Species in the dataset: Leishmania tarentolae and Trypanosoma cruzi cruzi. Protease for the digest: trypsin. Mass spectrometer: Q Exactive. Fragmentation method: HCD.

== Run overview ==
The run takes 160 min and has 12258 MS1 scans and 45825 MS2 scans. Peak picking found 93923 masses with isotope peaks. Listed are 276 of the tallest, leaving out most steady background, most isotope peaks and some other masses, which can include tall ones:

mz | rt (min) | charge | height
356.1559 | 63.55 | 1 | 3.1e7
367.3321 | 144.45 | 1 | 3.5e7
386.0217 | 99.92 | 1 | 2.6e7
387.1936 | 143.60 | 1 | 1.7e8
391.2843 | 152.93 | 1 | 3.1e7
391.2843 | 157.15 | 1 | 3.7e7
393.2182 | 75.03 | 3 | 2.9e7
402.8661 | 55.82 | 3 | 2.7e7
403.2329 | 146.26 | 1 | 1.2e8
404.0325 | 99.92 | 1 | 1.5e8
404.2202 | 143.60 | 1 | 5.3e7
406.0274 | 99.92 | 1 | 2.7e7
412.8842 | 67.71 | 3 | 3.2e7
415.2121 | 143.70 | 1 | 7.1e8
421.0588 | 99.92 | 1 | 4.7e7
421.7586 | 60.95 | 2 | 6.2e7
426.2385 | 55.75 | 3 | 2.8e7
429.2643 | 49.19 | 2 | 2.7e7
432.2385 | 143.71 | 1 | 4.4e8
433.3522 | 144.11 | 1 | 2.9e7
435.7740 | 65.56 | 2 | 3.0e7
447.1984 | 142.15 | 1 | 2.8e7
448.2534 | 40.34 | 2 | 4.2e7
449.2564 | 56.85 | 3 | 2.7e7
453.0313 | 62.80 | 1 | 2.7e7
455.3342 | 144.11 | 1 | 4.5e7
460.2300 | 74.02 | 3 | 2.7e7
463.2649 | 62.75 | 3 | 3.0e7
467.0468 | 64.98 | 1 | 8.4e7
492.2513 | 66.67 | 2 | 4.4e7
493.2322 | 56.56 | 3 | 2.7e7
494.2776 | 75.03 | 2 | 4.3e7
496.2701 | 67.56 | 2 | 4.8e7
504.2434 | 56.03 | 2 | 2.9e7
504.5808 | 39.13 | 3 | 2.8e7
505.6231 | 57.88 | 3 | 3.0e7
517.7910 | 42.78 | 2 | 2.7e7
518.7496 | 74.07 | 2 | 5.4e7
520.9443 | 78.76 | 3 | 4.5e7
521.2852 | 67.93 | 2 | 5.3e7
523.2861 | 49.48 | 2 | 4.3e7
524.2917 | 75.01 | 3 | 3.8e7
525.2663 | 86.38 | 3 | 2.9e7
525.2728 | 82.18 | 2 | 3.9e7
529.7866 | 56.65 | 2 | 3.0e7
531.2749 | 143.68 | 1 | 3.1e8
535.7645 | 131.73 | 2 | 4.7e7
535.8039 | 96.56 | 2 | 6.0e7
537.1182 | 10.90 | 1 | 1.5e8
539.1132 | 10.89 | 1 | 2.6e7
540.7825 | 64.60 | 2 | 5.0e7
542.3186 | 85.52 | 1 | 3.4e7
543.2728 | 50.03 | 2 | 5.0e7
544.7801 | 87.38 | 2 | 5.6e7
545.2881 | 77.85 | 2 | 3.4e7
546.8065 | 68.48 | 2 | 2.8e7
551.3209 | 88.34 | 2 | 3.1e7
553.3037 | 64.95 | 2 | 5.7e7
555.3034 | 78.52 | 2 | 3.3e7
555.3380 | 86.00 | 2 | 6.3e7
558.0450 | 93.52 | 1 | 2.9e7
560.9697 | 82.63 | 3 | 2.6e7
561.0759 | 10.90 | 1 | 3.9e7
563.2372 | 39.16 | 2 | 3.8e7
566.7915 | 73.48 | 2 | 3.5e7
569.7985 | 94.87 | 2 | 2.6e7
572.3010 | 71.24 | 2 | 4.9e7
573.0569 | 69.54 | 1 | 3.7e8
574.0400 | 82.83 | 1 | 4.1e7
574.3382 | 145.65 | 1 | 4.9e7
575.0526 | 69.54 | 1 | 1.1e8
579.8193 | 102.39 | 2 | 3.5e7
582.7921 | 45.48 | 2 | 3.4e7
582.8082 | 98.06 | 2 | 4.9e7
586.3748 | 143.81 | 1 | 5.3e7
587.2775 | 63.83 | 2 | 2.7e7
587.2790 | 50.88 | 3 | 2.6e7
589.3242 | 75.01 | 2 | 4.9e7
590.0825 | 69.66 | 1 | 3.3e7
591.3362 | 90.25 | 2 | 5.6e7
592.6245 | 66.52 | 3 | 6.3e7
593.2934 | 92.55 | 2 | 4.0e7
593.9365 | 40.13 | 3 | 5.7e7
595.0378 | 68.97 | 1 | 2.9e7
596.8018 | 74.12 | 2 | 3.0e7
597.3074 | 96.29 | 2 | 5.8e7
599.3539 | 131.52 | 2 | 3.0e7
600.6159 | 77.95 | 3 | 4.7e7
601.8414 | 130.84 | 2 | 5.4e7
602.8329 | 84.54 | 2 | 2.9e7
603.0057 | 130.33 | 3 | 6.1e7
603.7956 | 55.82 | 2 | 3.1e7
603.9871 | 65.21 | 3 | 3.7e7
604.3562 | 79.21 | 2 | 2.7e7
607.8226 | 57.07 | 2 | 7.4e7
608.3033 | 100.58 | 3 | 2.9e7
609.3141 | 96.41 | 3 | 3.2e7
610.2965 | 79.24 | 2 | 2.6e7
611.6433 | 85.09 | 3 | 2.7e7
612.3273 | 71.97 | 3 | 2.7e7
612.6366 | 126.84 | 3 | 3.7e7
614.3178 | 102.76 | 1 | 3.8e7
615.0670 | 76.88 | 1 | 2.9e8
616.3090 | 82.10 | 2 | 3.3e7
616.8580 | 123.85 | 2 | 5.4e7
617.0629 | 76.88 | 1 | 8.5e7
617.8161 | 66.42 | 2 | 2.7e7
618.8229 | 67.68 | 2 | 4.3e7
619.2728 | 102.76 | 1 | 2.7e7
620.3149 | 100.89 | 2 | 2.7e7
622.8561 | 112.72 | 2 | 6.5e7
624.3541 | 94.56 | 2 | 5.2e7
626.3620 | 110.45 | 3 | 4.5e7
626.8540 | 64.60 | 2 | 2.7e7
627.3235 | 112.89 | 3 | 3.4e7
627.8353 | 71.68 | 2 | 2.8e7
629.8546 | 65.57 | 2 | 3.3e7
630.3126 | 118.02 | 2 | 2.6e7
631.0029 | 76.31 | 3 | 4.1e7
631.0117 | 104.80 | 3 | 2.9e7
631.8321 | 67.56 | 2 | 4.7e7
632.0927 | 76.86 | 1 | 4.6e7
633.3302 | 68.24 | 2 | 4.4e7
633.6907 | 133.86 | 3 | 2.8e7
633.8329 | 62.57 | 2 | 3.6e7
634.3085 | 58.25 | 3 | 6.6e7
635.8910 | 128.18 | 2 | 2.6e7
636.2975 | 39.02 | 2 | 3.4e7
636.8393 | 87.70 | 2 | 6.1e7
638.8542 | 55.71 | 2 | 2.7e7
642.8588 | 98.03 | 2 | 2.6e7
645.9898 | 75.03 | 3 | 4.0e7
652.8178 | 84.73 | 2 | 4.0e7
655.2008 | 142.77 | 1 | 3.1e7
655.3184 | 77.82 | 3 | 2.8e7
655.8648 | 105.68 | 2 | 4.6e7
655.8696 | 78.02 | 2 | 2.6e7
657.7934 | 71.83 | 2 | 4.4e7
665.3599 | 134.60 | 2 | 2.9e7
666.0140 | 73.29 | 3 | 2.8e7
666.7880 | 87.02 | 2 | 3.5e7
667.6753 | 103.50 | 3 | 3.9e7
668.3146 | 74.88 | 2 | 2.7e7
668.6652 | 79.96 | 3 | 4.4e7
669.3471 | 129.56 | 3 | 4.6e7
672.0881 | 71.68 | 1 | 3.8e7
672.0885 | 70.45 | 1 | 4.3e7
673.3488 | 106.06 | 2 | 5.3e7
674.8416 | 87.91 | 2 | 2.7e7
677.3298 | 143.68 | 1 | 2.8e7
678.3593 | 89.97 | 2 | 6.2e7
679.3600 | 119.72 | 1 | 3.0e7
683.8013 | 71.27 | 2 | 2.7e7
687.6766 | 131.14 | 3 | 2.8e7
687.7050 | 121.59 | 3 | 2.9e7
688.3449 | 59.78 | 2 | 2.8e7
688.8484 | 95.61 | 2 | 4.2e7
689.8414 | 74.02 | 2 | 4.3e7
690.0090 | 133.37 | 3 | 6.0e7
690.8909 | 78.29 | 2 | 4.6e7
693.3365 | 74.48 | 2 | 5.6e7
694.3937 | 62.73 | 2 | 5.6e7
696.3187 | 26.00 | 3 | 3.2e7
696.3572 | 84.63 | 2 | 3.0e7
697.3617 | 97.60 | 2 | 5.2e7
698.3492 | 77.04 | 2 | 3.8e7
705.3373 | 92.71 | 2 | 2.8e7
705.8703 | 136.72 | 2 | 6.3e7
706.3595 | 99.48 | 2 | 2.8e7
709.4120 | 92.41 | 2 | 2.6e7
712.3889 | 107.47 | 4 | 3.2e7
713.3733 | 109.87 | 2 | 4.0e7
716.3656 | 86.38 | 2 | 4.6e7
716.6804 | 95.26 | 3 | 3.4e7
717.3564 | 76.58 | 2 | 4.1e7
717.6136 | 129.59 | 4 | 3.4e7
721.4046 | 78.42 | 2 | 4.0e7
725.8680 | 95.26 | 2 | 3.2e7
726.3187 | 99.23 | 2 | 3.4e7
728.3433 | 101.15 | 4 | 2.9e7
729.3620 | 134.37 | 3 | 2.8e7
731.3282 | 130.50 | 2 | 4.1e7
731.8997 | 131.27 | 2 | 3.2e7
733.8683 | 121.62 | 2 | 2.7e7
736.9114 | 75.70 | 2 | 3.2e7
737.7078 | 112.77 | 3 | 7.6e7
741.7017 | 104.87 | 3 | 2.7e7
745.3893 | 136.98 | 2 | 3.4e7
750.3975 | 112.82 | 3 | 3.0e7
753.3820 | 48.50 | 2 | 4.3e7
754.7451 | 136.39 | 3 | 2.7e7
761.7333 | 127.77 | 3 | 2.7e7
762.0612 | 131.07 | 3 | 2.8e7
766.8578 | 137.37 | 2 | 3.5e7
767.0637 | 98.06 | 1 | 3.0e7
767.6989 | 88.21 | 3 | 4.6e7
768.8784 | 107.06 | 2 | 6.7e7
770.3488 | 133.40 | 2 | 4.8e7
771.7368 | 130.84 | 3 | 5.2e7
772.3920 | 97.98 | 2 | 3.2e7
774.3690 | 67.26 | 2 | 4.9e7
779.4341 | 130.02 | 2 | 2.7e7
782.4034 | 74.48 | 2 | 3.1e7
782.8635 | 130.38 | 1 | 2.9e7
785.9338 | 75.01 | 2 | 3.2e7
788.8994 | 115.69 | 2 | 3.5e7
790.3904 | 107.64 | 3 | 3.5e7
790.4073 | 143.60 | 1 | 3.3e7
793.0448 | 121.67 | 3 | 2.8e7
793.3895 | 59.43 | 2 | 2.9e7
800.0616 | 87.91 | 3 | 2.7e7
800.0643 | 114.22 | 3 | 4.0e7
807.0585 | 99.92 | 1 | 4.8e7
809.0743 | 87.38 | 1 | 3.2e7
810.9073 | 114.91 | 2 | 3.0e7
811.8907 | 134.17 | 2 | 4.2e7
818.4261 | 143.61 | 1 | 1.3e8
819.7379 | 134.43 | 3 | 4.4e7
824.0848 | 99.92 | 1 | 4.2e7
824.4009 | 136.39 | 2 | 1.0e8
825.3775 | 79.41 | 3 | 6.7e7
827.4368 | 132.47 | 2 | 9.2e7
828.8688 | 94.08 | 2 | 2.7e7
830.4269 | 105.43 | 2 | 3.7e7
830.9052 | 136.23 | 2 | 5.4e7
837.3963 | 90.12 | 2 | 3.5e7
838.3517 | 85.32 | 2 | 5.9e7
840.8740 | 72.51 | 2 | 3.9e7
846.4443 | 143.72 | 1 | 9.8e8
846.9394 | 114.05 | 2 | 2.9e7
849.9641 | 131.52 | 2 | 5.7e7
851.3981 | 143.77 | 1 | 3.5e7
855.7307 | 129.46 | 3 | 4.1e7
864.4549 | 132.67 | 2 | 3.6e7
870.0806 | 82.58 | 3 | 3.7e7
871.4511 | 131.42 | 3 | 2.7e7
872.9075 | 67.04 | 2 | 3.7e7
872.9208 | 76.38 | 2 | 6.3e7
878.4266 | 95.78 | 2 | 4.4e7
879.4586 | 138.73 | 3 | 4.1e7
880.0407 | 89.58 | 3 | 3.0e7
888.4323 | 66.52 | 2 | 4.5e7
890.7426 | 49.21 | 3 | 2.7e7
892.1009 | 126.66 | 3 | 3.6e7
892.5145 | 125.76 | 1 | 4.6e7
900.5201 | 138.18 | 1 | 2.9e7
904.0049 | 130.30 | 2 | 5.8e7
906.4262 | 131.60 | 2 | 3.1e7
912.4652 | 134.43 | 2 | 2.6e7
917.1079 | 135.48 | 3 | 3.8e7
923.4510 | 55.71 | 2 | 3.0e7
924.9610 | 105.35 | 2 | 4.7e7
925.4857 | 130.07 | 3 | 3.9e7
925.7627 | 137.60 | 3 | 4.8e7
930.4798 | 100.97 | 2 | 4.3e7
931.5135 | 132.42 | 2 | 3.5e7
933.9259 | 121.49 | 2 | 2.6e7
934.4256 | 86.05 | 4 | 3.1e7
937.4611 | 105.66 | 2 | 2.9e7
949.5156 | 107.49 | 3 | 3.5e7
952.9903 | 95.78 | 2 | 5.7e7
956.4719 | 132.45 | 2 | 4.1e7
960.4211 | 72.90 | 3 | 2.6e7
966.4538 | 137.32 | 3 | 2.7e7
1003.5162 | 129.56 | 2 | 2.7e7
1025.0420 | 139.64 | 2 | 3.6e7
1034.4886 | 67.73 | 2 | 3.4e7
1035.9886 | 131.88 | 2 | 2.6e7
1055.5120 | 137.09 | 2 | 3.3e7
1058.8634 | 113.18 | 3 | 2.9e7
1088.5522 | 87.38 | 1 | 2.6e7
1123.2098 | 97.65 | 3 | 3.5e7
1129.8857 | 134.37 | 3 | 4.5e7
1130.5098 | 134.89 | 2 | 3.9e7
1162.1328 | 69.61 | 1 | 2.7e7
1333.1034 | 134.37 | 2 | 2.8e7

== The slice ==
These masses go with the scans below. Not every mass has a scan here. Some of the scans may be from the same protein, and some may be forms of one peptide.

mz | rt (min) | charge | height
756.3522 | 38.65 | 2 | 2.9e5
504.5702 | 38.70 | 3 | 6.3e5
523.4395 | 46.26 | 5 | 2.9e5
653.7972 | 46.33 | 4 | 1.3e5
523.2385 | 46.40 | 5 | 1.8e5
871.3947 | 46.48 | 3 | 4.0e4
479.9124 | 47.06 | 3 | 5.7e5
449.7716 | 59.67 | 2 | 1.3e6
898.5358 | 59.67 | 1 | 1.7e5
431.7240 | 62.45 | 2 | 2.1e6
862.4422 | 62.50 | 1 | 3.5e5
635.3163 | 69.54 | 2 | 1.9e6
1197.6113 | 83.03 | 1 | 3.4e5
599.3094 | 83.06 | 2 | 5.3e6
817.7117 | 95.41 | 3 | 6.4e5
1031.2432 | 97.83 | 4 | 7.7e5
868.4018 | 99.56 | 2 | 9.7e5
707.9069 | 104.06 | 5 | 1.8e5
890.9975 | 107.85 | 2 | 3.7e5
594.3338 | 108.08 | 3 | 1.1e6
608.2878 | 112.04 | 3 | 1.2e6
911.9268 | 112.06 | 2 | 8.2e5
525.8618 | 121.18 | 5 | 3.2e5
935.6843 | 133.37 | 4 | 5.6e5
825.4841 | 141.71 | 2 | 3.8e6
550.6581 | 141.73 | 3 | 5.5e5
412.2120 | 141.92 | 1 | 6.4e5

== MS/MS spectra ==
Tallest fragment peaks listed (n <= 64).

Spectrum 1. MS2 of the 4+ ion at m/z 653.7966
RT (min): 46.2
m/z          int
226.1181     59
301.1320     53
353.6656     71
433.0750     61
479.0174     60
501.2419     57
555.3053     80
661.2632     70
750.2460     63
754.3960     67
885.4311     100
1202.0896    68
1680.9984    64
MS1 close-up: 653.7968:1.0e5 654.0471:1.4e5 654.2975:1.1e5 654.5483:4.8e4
Sequences that fit:
1) TRQDC[Carbamidomethyl]PHPQC[Carbamidomethyl]GAGVYMAQHKDR (60%)
Ion assignments:
ion	m/z
int. PQ	226.12
b4+	501.24
y4+	555.31
b5+	661.26
y6+	754.40
y7+	885.43

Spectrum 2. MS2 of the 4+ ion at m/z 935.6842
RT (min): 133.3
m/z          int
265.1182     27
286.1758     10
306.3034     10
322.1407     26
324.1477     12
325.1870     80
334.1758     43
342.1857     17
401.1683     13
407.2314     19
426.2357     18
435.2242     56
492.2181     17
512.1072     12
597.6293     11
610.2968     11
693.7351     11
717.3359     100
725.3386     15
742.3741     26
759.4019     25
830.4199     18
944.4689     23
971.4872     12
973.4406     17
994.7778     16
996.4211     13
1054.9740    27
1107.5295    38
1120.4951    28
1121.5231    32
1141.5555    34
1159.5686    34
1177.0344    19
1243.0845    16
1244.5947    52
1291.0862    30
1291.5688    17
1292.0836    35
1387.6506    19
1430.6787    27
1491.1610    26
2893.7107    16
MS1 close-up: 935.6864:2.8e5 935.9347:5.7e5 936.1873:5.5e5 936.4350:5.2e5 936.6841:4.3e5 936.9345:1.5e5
Sequences that fit: unidentified

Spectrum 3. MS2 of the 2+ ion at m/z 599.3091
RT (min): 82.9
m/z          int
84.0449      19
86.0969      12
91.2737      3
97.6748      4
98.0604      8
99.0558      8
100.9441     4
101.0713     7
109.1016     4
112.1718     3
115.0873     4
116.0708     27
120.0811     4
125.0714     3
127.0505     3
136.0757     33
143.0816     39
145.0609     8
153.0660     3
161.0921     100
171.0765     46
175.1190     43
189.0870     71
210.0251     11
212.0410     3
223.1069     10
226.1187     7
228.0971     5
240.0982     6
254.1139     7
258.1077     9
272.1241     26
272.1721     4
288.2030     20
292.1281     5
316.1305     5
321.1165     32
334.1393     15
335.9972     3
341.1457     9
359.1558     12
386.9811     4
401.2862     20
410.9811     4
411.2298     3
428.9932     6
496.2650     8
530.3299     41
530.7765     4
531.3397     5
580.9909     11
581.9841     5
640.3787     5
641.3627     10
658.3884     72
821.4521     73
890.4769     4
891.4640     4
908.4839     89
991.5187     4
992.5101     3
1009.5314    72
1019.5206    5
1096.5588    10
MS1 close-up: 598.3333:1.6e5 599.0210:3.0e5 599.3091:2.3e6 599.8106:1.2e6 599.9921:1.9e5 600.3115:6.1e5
Sequences that fit:
1) TSTSYQELLR (99%)
Ion assignments:
ion	m/z
immonium E-H2O	84.04
immonium L/I	86.10
immonium Q	101.07
immonium Y	136.08
a2+	161.09
b2-H2O+	171.08
y1+	175.12
b2+	189.09
int. QE-H2O	240.10
int. QE	258.11
b3-H2O+	272.12
y2+	288.20
int. YQ	292.13
b4-H2O+	359.16
y3+	401.29
y6++	411.23
y8-H2O++	496.27
y4+	530.33
y5-H2O+	640.38
y5-NH3+	641.36
y5+	658.39
y6+	821.45
y7-H2O+	890.48
y7-NH3+	891.46
y7+	908.48
y8-H2O+	991.52
y8-NH3+	992.51
y8+	1009.53
y9+	1096.56

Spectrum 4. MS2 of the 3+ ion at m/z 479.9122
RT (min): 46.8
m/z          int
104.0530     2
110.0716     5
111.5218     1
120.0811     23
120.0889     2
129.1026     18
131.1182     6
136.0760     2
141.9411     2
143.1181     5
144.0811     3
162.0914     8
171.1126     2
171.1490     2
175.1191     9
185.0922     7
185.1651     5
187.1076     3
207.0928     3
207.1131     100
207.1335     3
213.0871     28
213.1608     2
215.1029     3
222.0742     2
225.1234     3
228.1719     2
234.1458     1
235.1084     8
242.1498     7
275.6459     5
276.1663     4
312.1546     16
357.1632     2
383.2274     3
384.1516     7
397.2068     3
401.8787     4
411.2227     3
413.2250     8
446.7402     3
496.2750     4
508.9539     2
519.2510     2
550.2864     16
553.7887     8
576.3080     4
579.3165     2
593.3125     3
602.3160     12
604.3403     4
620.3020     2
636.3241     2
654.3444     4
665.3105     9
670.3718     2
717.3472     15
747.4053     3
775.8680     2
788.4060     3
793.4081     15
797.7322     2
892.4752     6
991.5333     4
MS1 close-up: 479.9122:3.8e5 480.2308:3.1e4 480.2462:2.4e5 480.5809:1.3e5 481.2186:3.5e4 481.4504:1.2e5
Sequences that fit:
1) SFPDVVKDHHTR (99%)
Ion assignments:
ion	m/z
immonium H	110.07
immonium F	120.08
y1+	175.12
int. PD-CO	185.09
int. DV-CO	187.11
int. PD	213.09
int. DV	215.10
int. VK	228.17
b2+	235.11
y4++	275.65
y2+	276.17
int. PDV	312.15
y6++	397.21
y10+++	401.88
int. PDVV	411.22
y3+	413.23
y7++	446.74
y8++	496.28
y4+	550.29
y9++	553.79
y10-H2O++	593.31
y10++	602.32
int. PDVVKD	654.34
y5+	665.31
y6+	793.41
y7+	892.48

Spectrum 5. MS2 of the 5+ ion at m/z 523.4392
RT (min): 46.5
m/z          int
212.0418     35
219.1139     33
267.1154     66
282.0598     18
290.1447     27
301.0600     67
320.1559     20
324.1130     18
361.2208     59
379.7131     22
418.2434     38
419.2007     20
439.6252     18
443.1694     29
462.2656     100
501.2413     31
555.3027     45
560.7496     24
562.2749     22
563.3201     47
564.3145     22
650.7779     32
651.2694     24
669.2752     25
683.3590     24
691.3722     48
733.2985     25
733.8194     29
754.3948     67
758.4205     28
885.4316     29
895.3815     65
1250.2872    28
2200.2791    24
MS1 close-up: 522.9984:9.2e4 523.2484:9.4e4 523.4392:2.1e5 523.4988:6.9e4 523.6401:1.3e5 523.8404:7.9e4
Sequences that fit:
1) TRQDC[Carbamidomethyl]PHPQC[Carbamidomethyl]GAGVYMAQHKDR isolated at M+1 (99%)
Ion assignments:
ion	m/z
y2+	290.14
y3+	418.24
int. PQC[Carbamidomethyl]G	443.17
b4+	501.24
y4+	555.30
b9++	560.75
b11++	669.28
y5+	683.36
b13++	733.30
y6+	754.39
y7+	885.43
b7+	895.38

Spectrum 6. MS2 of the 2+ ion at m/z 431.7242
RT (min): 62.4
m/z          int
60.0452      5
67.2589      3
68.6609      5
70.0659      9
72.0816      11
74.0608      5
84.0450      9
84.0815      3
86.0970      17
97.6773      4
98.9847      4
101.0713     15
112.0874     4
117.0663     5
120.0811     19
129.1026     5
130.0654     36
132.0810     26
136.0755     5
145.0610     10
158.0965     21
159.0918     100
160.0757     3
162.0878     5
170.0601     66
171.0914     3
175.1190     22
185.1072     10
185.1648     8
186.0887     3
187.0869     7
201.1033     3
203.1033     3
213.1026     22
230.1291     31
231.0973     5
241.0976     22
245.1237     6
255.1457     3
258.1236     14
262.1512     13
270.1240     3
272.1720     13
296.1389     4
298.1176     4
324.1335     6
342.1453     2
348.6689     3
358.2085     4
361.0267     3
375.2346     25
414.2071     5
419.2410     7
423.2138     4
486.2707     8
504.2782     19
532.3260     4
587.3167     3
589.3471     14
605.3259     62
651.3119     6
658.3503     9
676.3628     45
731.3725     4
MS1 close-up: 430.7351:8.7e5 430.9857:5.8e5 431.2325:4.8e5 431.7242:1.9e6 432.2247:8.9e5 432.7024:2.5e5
Sequences that fit:
1) WATELSR (99%)
Ion assignments:
ion	m/z
immonium S	60.05
immonium T	74.06
immonium E-H2O	84.05
immonium L/I	86.10
immonium R-NH3	112.09
immonium W	159.09
y1+	175.12
int. TE-CO	203.10
a2+	230.13
int. TE	231.10
y2-NH3+	245.12
b2+	258.12
y2+	262.15
y3-NH3+	358.21
y3+	375.23
precursor-NH3++	423.21
y4-H2O+	486.27
y4+	504.28
y5-H2O+	587.32
y5+	605.33
y6-H2O+	658.35
y6+	676.36

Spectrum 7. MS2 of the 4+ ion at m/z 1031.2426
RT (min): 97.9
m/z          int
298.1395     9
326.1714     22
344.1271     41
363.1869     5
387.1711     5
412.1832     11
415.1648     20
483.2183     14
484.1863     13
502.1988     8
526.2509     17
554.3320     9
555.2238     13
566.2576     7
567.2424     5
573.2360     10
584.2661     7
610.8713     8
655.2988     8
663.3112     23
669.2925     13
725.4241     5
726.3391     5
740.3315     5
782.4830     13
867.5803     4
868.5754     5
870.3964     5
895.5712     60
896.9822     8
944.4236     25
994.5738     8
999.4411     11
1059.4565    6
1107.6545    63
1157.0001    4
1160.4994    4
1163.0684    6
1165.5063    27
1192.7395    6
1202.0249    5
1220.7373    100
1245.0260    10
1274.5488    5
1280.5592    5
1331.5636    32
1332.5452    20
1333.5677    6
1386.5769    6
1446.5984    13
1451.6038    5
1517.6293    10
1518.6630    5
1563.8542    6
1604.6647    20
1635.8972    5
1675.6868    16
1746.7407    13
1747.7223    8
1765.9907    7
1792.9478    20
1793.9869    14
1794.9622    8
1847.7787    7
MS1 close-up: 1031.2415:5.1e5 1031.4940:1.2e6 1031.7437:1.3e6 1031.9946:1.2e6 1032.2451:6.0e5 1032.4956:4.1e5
Sequences that fit: not identified

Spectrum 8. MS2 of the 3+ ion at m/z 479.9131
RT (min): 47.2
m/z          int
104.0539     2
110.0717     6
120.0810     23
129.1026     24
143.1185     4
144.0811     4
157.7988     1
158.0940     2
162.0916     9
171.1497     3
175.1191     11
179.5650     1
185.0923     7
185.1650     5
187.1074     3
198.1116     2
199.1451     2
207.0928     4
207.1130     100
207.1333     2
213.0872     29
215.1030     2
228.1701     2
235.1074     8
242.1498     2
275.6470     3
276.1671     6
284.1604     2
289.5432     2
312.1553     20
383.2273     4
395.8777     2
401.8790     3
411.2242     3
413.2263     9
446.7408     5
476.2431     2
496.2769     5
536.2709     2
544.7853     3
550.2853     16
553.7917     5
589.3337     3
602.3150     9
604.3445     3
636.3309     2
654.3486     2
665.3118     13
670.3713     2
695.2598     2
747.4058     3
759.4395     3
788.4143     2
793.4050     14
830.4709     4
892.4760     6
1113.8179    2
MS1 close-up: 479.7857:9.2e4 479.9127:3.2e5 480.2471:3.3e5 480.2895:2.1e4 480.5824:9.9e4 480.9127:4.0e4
The same precursor as scan 4 and at about the same time. The peaks in common include scan 4's y5+, y6+, y7+, y7++, y8++, y9++, y10++ and y10+++.
Sequences that fit:
1) SFPDVVKDHHTR (99%)
Ion assignments:
ion	m/z
immonium H	110.07
immonium F	120.08
y1-NH3+	158.09
int. VV-CO	171.15
y1+	175.12
int. PD-CO	185.09
int. DV-CO	187.11
y3-H2O++	198.11
int. VV	199.15
int. PD	213.09
int. DV	215.10
int. VK	228.17
b2+	235.11
y4++	275.65
y2+	276.17
int. PDV	312.16
y10+++	401.88
int. PDVV	411.22
y3+	413.23
y7++	446.74
y8++	496.28
y9-H2O++	544.79
y4+	550.29
y9++	553.79
y10++	602.32
int. PDVVKD	654.35
y5+	665.31
y6+	793.41
y7+	892.48

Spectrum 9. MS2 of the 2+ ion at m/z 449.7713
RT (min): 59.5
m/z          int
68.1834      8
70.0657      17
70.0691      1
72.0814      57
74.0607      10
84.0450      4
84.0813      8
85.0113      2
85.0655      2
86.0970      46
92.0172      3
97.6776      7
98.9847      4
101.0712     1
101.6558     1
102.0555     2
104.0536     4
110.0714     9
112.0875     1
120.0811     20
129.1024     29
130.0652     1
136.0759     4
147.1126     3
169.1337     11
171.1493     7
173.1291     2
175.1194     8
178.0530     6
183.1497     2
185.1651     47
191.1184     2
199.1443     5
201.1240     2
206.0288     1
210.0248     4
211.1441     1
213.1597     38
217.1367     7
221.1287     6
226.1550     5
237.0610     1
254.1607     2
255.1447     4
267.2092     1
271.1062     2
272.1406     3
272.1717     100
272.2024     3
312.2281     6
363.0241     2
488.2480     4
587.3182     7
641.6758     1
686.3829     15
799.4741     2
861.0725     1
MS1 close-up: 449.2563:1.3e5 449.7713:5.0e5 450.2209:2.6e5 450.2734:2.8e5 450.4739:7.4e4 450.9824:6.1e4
Sequences that fit:
1) VLVVTDPR (99%)
Ion assignments:
ion	m/z
immonium P	70.07
immonium V	72.08
immonium T	74.06
immonium L/I	86.10
immonium R-NH3	112.09
int. VV-CO	171.15
int. VT-CO	173.13
y1+	175.12
a2+	185.17
int. VV	199.14
int. VT	201.12
b2+	213.16
y2-H2O+	254.16
y2-NH3+	255.14
y2+	272.17
b3+	312.23
y4+	488.25
y5+	587.32
y6+	686.38
y7+	799.47

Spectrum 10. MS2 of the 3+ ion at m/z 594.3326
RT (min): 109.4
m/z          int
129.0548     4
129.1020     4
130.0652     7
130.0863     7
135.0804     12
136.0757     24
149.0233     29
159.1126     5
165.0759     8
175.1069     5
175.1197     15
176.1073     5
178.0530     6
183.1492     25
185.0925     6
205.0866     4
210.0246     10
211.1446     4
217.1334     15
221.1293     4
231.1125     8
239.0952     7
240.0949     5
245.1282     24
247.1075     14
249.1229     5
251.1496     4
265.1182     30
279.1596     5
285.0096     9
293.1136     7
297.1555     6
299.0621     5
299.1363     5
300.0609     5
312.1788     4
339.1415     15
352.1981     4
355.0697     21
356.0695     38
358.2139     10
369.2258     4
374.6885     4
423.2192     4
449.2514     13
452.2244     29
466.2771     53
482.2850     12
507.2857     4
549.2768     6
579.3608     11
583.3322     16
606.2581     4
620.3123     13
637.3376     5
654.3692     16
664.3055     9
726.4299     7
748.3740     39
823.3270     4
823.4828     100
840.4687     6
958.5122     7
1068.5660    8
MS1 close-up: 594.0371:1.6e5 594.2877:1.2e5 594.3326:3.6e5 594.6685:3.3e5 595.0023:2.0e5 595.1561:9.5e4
Sequences that fit:
1) NSHLPAQPLPFLPPPR (99%)
Ion assignments:
ion	m/z
y1+	175.12
int. LP-CO	183.15
int. LP	211.14
int. PF-CO	217.13
int. PF	245.13
int. HL	251.15
int. PAQ	297.16
b3+	339.14
y3-NH3+	352.20
int. LPF	358.21
y3+	369.23
b7++	374.69
b8++	423.22
y4-NH3+	449.25
b4+	452.22
y4+	466.28
b5+	549.28
y5+	579.36
b6+	620.31
y6+	726.43
b7+	748.37
y7+	823.48
b9+	958.51

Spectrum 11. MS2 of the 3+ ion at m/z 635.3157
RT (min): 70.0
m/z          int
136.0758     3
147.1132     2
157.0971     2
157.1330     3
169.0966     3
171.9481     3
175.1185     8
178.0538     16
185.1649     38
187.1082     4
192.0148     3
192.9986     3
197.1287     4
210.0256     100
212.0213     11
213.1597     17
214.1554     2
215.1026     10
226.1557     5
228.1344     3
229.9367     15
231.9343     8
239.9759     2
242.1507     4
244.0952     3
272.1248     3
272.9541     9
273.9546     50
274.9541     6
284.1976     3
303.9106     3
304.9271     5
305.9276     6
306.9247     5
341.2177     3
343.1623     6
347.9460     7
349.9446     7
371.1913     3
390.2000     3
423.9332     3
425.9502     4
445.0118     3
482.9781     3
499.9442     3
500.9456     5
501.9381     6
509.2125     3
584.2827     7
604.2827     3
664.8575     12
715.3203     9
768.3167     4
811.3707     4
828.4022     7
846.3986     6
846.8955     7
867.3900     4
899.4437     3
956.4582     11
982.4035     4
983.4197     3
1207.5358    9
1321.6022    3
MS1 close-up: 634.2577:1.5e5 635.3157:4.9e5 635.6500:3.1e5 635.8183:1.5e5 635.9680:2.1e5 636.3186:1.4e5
Sequences that fit:
1) VIAAVENPKDVC[Carbamidomethyl]VC[Carbamidomethyl]SSR (99%)
Ion assignments:
ion	m/z
y1+	175.12
a2+	185.16
b2+	213.16
b3+	284.20
y4+	509.21
y10++	604.28
y6+	768.32
y15++	846.40
y15++ 13C	846.90
y7+	867.39
y8+	982.40
y10+	1207.54
y11+	1321.60
Likely interfering peptide: VDVGAIMGHNEK, 2+, precursor 635.32. Ions: y1+ 147.11, b2+ 215.10, b4+ 371.19, y3+ 390.20, y5+ 584.28, y6+ 715.32, y7+ 828.40, y8+ 899.44, y9+ 956.46

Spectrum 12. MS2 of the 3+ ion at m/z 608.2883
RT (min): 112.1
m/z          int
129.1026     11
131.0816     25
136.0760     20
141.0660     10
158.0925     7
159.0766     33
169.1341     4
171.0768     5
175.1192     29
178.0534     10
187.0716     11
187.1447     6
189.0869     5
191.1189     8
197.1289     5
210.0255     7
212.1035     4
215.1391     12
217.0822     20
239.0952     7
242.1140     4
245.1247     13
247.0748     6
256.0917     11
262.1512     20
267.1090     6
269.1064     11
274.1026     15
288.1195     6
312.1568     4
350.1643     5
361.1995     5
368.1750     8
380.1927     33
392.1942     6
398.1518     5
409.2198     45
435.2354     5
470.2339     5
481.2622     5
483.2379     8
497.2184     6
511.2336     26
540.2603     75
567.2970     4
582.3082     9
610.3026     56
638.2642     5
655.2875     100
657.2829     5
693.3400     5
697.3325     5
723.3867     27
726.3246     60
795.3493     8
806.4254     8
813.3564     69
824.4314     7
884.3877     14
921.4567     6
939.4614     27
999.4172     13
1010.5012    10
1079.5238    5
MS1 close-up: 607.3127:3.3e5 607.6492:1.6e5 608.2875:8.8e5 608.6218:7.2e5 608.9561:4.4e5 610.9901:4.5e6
Sequences that fit:
1) LEHMVLTDASADMFSR (99%)
Ion assignments:
ion	m/z
int. AS-CO	131.08
int. AS-H2O	141.07
y1-NH3+	158.09
int. AS	159.08
y1+	175.12
int. DA	187.07
int. TD-CO	189.09
a2+	215.14
int. TD	217.08
y2-NH3+	245.12
int. DM	247.07
int. DAS-H2O	256.09
y2+	262.15
int. EH	267.11
int. HM	269.11
int. DAS	274.10
int. TDA	288.12
int. HMV	368.18
b3+	380.19
y3-NH3+	392.19
int. EHM	398.15
y3+	409.22
b8++	470.23
int. HMVL	481.26
a4+	483.24
int. EHMV	497.22
b4+	511.23
y4+	540.26
a5+	582.31
b5+	610.30
y5-NH3+	638.26
y5+	655.29
b6+	723.39
y6+	726.32
y7-H2O+	795.35
b7-H2O+	806.43
y7+	813.36
b7+	824.43
y8+	884.39
b8-H2O+	921.46
b8+	939.46
y9+	999.42
b9+	1010.50
b10-H2O+	1079.52

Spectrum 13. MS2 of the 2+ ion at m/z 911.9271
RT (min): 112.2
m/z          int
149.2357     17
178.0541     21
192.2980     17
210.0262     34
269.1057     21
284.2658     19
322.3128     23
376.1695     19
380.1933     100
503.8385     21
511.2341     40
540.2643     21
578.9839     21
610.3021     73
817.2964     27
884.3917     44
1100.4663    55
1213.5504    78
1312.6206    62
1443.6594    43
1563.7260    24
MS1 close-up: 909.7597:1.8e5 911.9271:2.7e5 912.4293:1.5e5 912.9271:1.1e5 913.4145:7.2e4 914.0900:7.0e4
Same neutral mass as scan 12, in a different charge state and at about the same time. The peaks in common include scan 12's b3+, b4+, b5+, y4+ and y8+.
Sequences that fit:
1) LEHMVLTDASADMFSR (90%)
Ion assignments:
ion	m/z
int. HM	269.11
b3+	380.19
b4+	511.23
y4+	540.26
b5+	610.30
y8+	884.39
y10+	1100.47
y11+	1213.55
y12+	1312.62
y13+	1443.66

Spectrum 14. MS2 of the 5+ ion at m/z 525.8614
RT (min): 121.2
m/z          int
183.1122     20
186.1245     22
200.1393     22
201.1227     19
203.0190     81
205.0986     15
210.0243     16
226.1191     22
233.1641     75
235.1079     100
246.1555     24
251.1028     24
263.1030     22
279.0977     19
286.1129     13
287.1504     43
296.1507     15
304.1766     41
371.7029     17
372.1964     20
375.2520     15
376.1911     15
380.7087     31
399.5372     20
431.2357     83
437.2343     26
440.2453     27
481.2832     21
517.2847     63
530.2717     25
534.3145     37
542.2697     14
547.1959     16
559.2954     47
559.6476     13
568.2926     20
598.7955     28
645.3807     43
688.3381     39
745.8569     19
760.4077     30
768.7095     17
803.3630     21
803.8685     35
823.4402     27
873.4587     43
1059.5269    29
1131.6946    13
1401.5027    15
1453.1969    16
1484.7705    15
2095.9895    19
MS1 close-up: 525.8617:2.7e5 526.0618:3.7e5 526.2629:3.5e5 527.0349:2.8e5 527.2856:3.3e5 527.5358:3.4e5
Sequences that fit: no confident match

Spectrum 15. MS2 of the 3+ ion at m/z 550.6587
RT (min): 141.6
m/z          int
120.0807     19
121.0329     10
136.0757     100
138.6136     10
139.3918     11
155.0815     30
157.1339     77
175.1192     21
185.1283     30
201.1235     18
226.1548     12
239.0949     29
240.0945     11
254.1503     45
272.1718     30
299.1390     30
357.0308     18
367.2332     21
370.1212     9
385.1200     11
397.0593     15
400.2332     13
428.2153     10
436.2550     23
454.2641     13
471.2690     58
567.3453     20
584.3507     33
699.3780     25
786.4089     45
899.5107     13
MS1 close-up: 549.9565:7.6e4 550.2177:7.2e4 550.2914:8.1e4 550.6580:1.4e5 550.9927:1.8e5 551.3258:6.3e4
Sequences that fit:
1) ALPGVLSILSDLAQPR (99%)
Ion assignments:
ion	m/z
int. PG	155.08
a2+	157.13
y1+	175.12
b2+	185.13
int. LS	201.12
int. PGV	254.15
y2+	272.17
int. LPGV	367.23
y3+	400.23
int. DLAQ	428.22
int. PGVLS	454.26
y4+	471.27
y5+	584.35
y6+	699.38
y7+	786.41

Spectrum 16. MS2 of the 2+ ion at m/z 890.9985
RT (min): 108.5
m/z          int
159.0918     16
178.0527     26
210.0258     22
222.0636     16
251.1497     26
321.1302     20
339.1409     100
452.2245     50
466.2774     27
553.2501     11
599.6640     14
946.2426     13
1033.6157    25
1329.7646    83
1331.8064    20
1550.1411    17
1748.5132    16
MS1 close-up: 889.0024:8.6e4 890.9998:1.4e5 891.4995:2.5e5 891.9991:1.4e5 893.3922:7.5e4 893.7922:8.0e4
Same neutral mass as scan 10, in a different charge state. Recurring here: scan 10's b3+, b4+ and y4+.
Sequences that fit:
1) NSHLPAQPLPFLPPPR (90%)
Ion assignments:
ion	m/z
int. HL	251.15
b3-H2O+	321.13
b3+	339.14
b4+	452.22
y4+	466.28
y9+	1033.62
y12+	1329.76

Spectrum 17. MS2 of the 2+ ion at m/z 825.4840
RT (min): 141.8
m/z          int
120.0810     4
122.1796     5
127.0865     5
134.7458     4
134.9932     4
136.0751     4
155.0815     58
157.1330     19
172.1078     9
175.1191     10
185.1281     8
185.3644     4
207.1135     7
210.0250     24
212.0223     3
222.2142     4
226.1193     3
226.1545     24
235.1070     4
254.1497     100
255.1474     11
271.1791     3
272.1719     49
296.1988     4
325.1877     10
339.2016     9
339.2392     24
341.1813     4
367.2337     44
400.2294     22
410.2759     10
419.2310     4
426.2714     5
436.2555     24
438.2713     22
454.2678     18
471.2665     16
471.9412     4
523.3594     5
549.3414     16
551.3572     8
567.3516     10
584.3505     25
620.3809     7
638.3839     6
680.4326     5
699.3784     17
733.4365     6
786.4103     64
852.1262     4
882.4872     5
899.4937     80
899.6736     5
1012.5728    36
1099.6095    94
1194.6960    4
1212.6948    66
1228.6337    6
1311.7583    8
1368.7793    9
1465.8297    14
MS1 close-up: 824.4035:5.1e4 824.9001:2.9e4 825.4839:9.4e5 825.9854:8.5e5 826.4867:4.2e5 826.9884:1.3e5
The same neutral mass as scan 15, in a different charge state and at about the same time. The peaks in common include scan 15's b2+, y1+, y2+, y3+, y4+, y5+, y6+ and y7+.
Sequences that fit:
1) ALPGVLSILSDLAQPR (99%)
Ion assignments:
ion	m/z
int. PG-CO	127.09
int. PG	155.08
a2+	157.13
y1+	175.12
b2+	185.13
int. QP	226.12
int. PGV	254.15
y2-NH3+	255.15
y2+	272.17
b4+	339.20
int. LPGV	367.23
y3+	400.23
a5+	410.28
b5+	438.27
int. PGVLS	454.27
y4+	471.27
a6+	523.36
b6+	551.36
int. PGVLSI	567.35
y5+	584.35
b7-H2O+	620.38
b7+	638.38
y6+	699.38
y7+	786.41
y8+	899.49
y9+	1012.57
y10+	1099.61
y11-H2O+	1194.70
y11+	1212.69
y12+	1311.76
y13+	1368.78
y14+	1465.83

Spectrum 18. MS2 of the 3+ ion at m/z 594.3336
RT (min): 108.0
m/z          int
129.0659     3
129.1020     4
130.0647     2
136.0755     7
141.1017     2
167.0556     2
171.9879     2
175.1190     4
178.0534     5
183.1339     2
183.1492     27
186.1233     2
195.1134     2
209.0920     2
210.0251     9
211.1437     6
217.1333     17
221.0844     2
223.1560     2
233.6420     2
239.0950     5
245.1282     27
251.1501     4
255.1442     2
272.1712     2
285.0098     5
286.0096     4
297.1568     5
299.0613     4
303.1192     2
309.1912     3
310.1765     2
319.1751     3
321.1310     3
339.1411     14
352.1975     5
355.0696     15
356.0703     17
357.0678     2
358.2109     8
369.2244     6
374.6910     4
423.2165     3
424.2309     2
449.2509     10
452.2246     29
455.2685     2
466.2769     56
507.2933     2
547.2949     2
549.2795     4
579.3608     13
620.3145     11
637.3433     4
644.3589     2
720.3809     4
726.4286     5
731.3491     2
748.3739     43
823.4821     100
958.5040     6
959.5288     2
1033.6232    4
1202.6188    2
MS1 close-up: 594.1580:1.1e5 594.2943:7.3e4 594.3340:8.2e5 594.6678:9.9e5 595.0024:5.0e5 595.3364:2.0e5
Same precursor as scan 10. Recurring here: that scan's b8++, b9+, y1+, y3+, y4+, y5+, y6+ and y7+.
Sequences that fit:
1) NSHLPAQPLPFLPPPR (99%)
Ion assignments:
ion	m/z
y1+	175.12
int. LP-CO	183.15
int. PP	195.11
int. LP	211.14
int. PF-CO	217.13
int. HL-CO	223.16
y4++	233.64
int. PF	245.13
int. HL	251.15
y2-NH3+	255.14
y2+	272.17
int. PAQ	297.16
b3-H2O+	321.13
b3+	339.14
y3-NH3+	352.20
int. LPF	358.21
y3+	369.22
b7++	374.69
b8++	423.22
a4+	424.23
y4-NH3+	449.25
b4+	452.22
int. PLPF	455.27
y4+	466.28
int. PAQPL	507.29
b5+	549.28
y5+	579.36
b6+	620.31
a7+	720.38
y6+	726.43
b7-NH3+	731.35
b7+	748.37
y7+	823.48
b9+	958.50
y9+	1033.62

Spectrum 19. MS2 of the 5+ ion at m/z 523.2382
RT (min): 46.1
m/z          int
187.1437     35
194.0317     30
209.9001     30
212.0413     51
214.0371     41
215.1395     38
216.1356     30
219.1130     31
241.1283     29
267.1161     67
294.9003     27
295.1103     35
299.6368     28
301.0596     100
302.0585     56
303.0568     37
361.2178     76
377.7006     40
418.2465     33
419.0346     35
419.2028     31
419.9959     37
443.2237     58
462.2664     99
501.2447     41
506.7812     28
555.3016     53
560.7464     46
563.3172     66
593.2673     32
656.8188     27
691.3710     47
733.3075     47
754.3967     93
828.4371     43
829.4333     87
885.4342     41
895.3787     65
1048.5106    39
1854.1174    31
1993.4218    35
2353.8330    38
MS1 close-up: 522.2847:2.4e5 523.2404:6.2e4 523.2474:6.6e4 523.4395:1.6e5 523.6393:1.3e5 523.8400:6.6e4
Sequences that fit:
1) TRQDC[Carbamidomethyl]PHPQC[Carbamidomethyl]GAGVYMAQHKDR (90%)
Ion assignments:
ion	m/z
b2-NH3+	241.13
y6++	377.70
y3+	418.25
y7++	443.22
b4+	501.24
y4+	555.30
b9++	560.75
b13++	733.31
y6+	754.40
y7+	885.43
b7+	895.38
y8+	1048.51

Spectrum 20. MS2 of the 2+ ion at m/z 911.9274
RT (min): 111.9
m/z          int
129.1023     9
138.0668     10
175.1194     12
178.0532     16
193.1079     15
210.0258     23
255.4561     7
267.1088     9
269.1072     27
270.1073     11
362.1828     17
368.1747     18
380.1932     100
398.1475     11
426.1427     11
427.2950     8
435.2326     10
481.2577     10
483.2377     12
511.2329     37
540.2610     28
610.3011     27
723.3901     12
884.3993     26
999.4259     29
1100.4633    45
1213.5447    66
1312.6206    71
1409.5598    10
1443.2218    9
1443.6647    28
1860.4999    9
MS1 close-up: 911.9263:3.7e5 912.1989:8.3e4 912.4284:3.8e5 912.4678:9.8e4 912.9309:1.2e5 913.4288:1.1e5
The same precursor as scan 13 and at about the same time. Recurring here: scan 13's b4+, b5+, y4+, y8+, y10+, y11+, y12+ and y13+.
Sequences that fit:
1) LEHMVLTDASADMFSR (99%)
Ion assignments:
ion	m/z
y1+	175.12
int. EH	267.11
int. HM	269.11
b3-H2O+	362.18
int. HMV	368.17
b3+	380.19
int. EHM	398.15
int. HMVL	481.26
a4+	483.24
b4+	511.23
y4+	540.26
b5+	610.30
b6+	723.39
y8+	884.40
y9+	999.43
y10+	1100.46
y11+	1213.54
y12+	1312.62
y13+	1443.66

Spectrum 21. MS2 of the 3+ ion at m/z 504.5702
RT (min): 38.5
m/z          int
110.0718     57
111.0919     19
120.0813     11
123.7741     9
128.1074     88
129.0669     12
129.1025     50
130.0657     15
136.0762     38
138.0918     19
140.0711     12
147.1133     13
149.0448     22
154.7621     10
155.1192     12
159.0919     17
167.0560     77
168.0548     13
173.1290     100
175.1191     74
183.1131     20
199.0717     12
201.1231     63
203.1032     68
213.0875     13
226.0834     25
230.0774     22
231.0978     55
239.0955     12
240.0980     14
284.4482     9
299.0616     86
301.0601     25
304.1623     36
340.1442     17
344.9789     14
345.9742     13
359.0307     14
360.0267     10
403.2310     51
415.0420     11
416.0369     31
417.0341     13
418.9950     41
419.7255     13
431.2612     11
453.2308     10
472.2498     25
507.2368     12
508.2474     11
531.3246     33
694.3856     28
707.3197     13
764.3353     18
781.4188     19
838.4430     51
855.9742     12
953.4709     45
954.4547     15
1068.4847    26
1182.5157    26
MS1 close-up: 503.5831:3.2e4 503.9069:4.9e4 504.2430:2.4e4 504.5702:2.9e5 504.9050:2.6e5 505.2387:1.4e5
Sequences that fit:
1) VTENDDGSYKVER (99%)
Ion assignments:
ion	m/z
immonium Y	136.08
a2+	173.13
y1+	175.12
b2-H2O+	183.11
b2+	201.12
y2+	304.16
y3+	403.23
y7++	419.73
y4+	531.32
y5+	694.39
y6+	781.42
y7+	838.44
y8+	953.47
y9+	1068.48

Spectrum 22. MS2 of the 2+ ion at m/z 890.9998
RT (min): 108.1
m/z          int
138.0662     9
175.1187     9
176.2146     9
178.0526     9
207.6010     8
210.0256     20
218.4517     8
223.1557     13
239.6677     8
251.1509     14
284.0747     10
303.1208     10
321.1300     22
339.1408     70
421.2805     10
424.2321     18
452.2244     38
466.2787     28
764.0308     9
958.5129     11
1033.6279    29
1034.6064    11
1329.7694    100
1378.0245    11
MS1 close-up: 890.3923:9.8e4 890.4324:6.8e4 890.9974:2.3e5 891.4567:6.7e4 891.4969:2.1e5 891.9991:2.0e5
The same precursor as scan 16 and at about the same time. The peaks in common include that scan's b3+, b4+, y4+, y9+ and y12+.
Sequences that fit:
1) NSHLPAQPLPFLPPPR (90%)
Ion assignments:
ion	m/z
y1+	175.12
int. HL-CO	223.16
int. HL	251.15
b3-H2O+	321.13
b3+	339.14
a4+	424.23
b4+	452.22
y4+	466.28
b9+	958.51
y9+	1033.63
y12+	1329.77

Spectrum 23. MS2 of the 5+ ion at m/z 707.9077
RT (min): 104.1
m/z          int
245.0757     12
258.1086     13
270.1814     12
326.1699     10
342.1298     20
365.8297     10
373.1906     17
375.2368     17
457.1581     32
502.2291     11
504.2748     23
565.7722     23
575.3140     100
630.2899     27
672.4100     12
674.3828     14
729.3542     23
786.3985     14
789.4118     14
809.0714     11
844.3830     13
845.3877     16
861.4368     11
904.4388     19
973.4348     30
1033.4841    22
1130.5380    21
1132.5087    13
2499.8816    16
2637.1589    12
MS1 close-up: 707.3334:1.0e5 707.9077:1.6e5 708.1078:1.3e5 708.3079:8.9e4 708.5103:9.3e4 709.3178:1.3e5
Sequences that fit: no peptide assigned

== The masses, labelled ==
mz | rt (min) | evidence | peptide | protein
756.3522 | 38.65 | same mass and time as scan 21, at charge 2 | VTENDDGSYKVER | Ubiquitin-ribosomal protein eL40 fusion protein (A0A640KU54)
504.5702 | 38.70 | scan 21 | VTENDDGSYKVER | Ubiquitin-ribosomal protein eL40 fusion protein (A0A640KU54)
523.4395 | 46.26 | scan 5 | TRQDC[Carbamidomethyl]PHPQC[Carbamidomethyl]GAGVYMAQHKDR isolated at M+1 | Ubiquitin-ribosomal protein eL40 fusion protein (A0A640KU54)
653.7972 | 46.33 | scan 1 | TRQDC[Carbamidomethyl]PHPQC[Carbamidomethyl]GAGVYMAQHKDR (uncertain) | Ubiquitin-ribosomal protein eL40 fusion protein (A0A640KU54), if the peptide is right
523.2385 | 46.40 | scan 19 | TRQDC[Carbamidomethyl]PHPQC[Carbamidomethyl]GAGVYMAQHKDR | Ubiquitin-ribosomal protein eL40 fusion protein (A0A640KU54)
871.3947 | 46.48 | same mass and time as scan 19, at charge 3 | TRQDC[Carbamidomethyl]PHPQC[Carbamidomethyl]GAGVYMAQHKDR | Ubiquitin-ribosomal protein eL40 fusion protein (A0A640KU54)
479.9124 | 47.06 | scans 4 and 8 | SFPDVVKDHHTR | RNase III domain-containing protein (A0A640KJA7)
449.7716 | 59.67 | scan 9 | VLVVTDPR | Small ribosomal subunit protein uS2 (A0A640KWJ5)
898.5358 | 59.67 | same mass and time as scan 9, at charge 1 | VLVVTDPR | Small ribosomal subunit protein uS2 (A0A640KWJ5)
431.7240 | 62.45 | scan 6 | WATELSR | RNase III domain-containing protein (A0A640KJA7)
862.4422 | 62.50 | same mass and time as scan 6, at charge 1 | WATELSR | RNase III domain-containing protein (A0A640KJA7)
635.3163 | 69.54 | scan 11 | VIAAVENPKDVC[Carbamidomethyl]VC[Carbamidomethyl]SSR | Small ribosomal subunit protein uS2 (A0A640KWJ5)
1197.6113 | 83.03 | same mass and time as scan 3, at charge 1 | TSTSYQELLR | RNase III domain-containing protein (A0A640KJA7)
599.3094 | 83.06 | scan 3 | TSTSYQELLR | RNase III domain-containing protein (A0A640KJA7)
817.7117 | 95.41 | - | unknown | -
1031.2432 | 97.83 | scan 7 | unknown | -
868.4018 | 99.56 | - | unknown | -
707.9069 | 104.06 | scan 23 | unknown | -
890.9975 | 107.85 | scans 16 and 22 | NSHLPAQPLPFLPPPR | RNase III domain-containing protein (A0A640KJA7)
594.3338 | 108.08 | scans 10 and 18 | NSHLPAQPLPFLPPPR | RNase III domain-containing protein (A0A640KJA7)
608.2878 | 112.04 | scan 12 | LEHMVLTDASADMFSR | RNase III domain-containing protein (A0A640KJA7)
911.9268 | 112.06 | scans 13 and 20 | LEHMVLTDASADMFSR | RNase III domain-containing protein (A0A640KJA7)
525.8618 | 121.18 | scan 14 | unknown | -
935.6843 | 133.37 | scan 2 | unknown | -
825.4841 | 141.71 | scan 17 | ALPGVLSILSDLAQPR | RNase III domain-containing protein (A0A640KJA7)
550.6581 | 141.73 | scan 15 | ALPGVLSILSDLAQPR | RNase III domain-containing protein (A0A640KJA7)
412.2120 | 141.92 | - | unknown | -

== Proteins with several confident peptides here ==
- Scans 3, 4, 6, 8, 10, 12, 13, 15, 16, 17, 18, 20 and 22: 6 peptides of RNase III domain-containing protein (LtaPh_2713600, A0A640KJA7). These scans cover residues 9-57, 62-73 and 147-162 of its 225 residues.
- Scans 5, 19 and 21: 2 peptides of Ubiquitin-ribosomal protein eL40 fusion protein (LtaPh_3606200, A0A640KU54). These scans cover residues 173-207 of its 222 residues. Scan 1 may belong here too.
- Scans 9 and 11: 2 peptides of Small ribosomal subunit protein uS2 (LtaPh_3501100, A0A640KWJ5). These scans cover residues 67-83 and 124-131 of its 246 residues.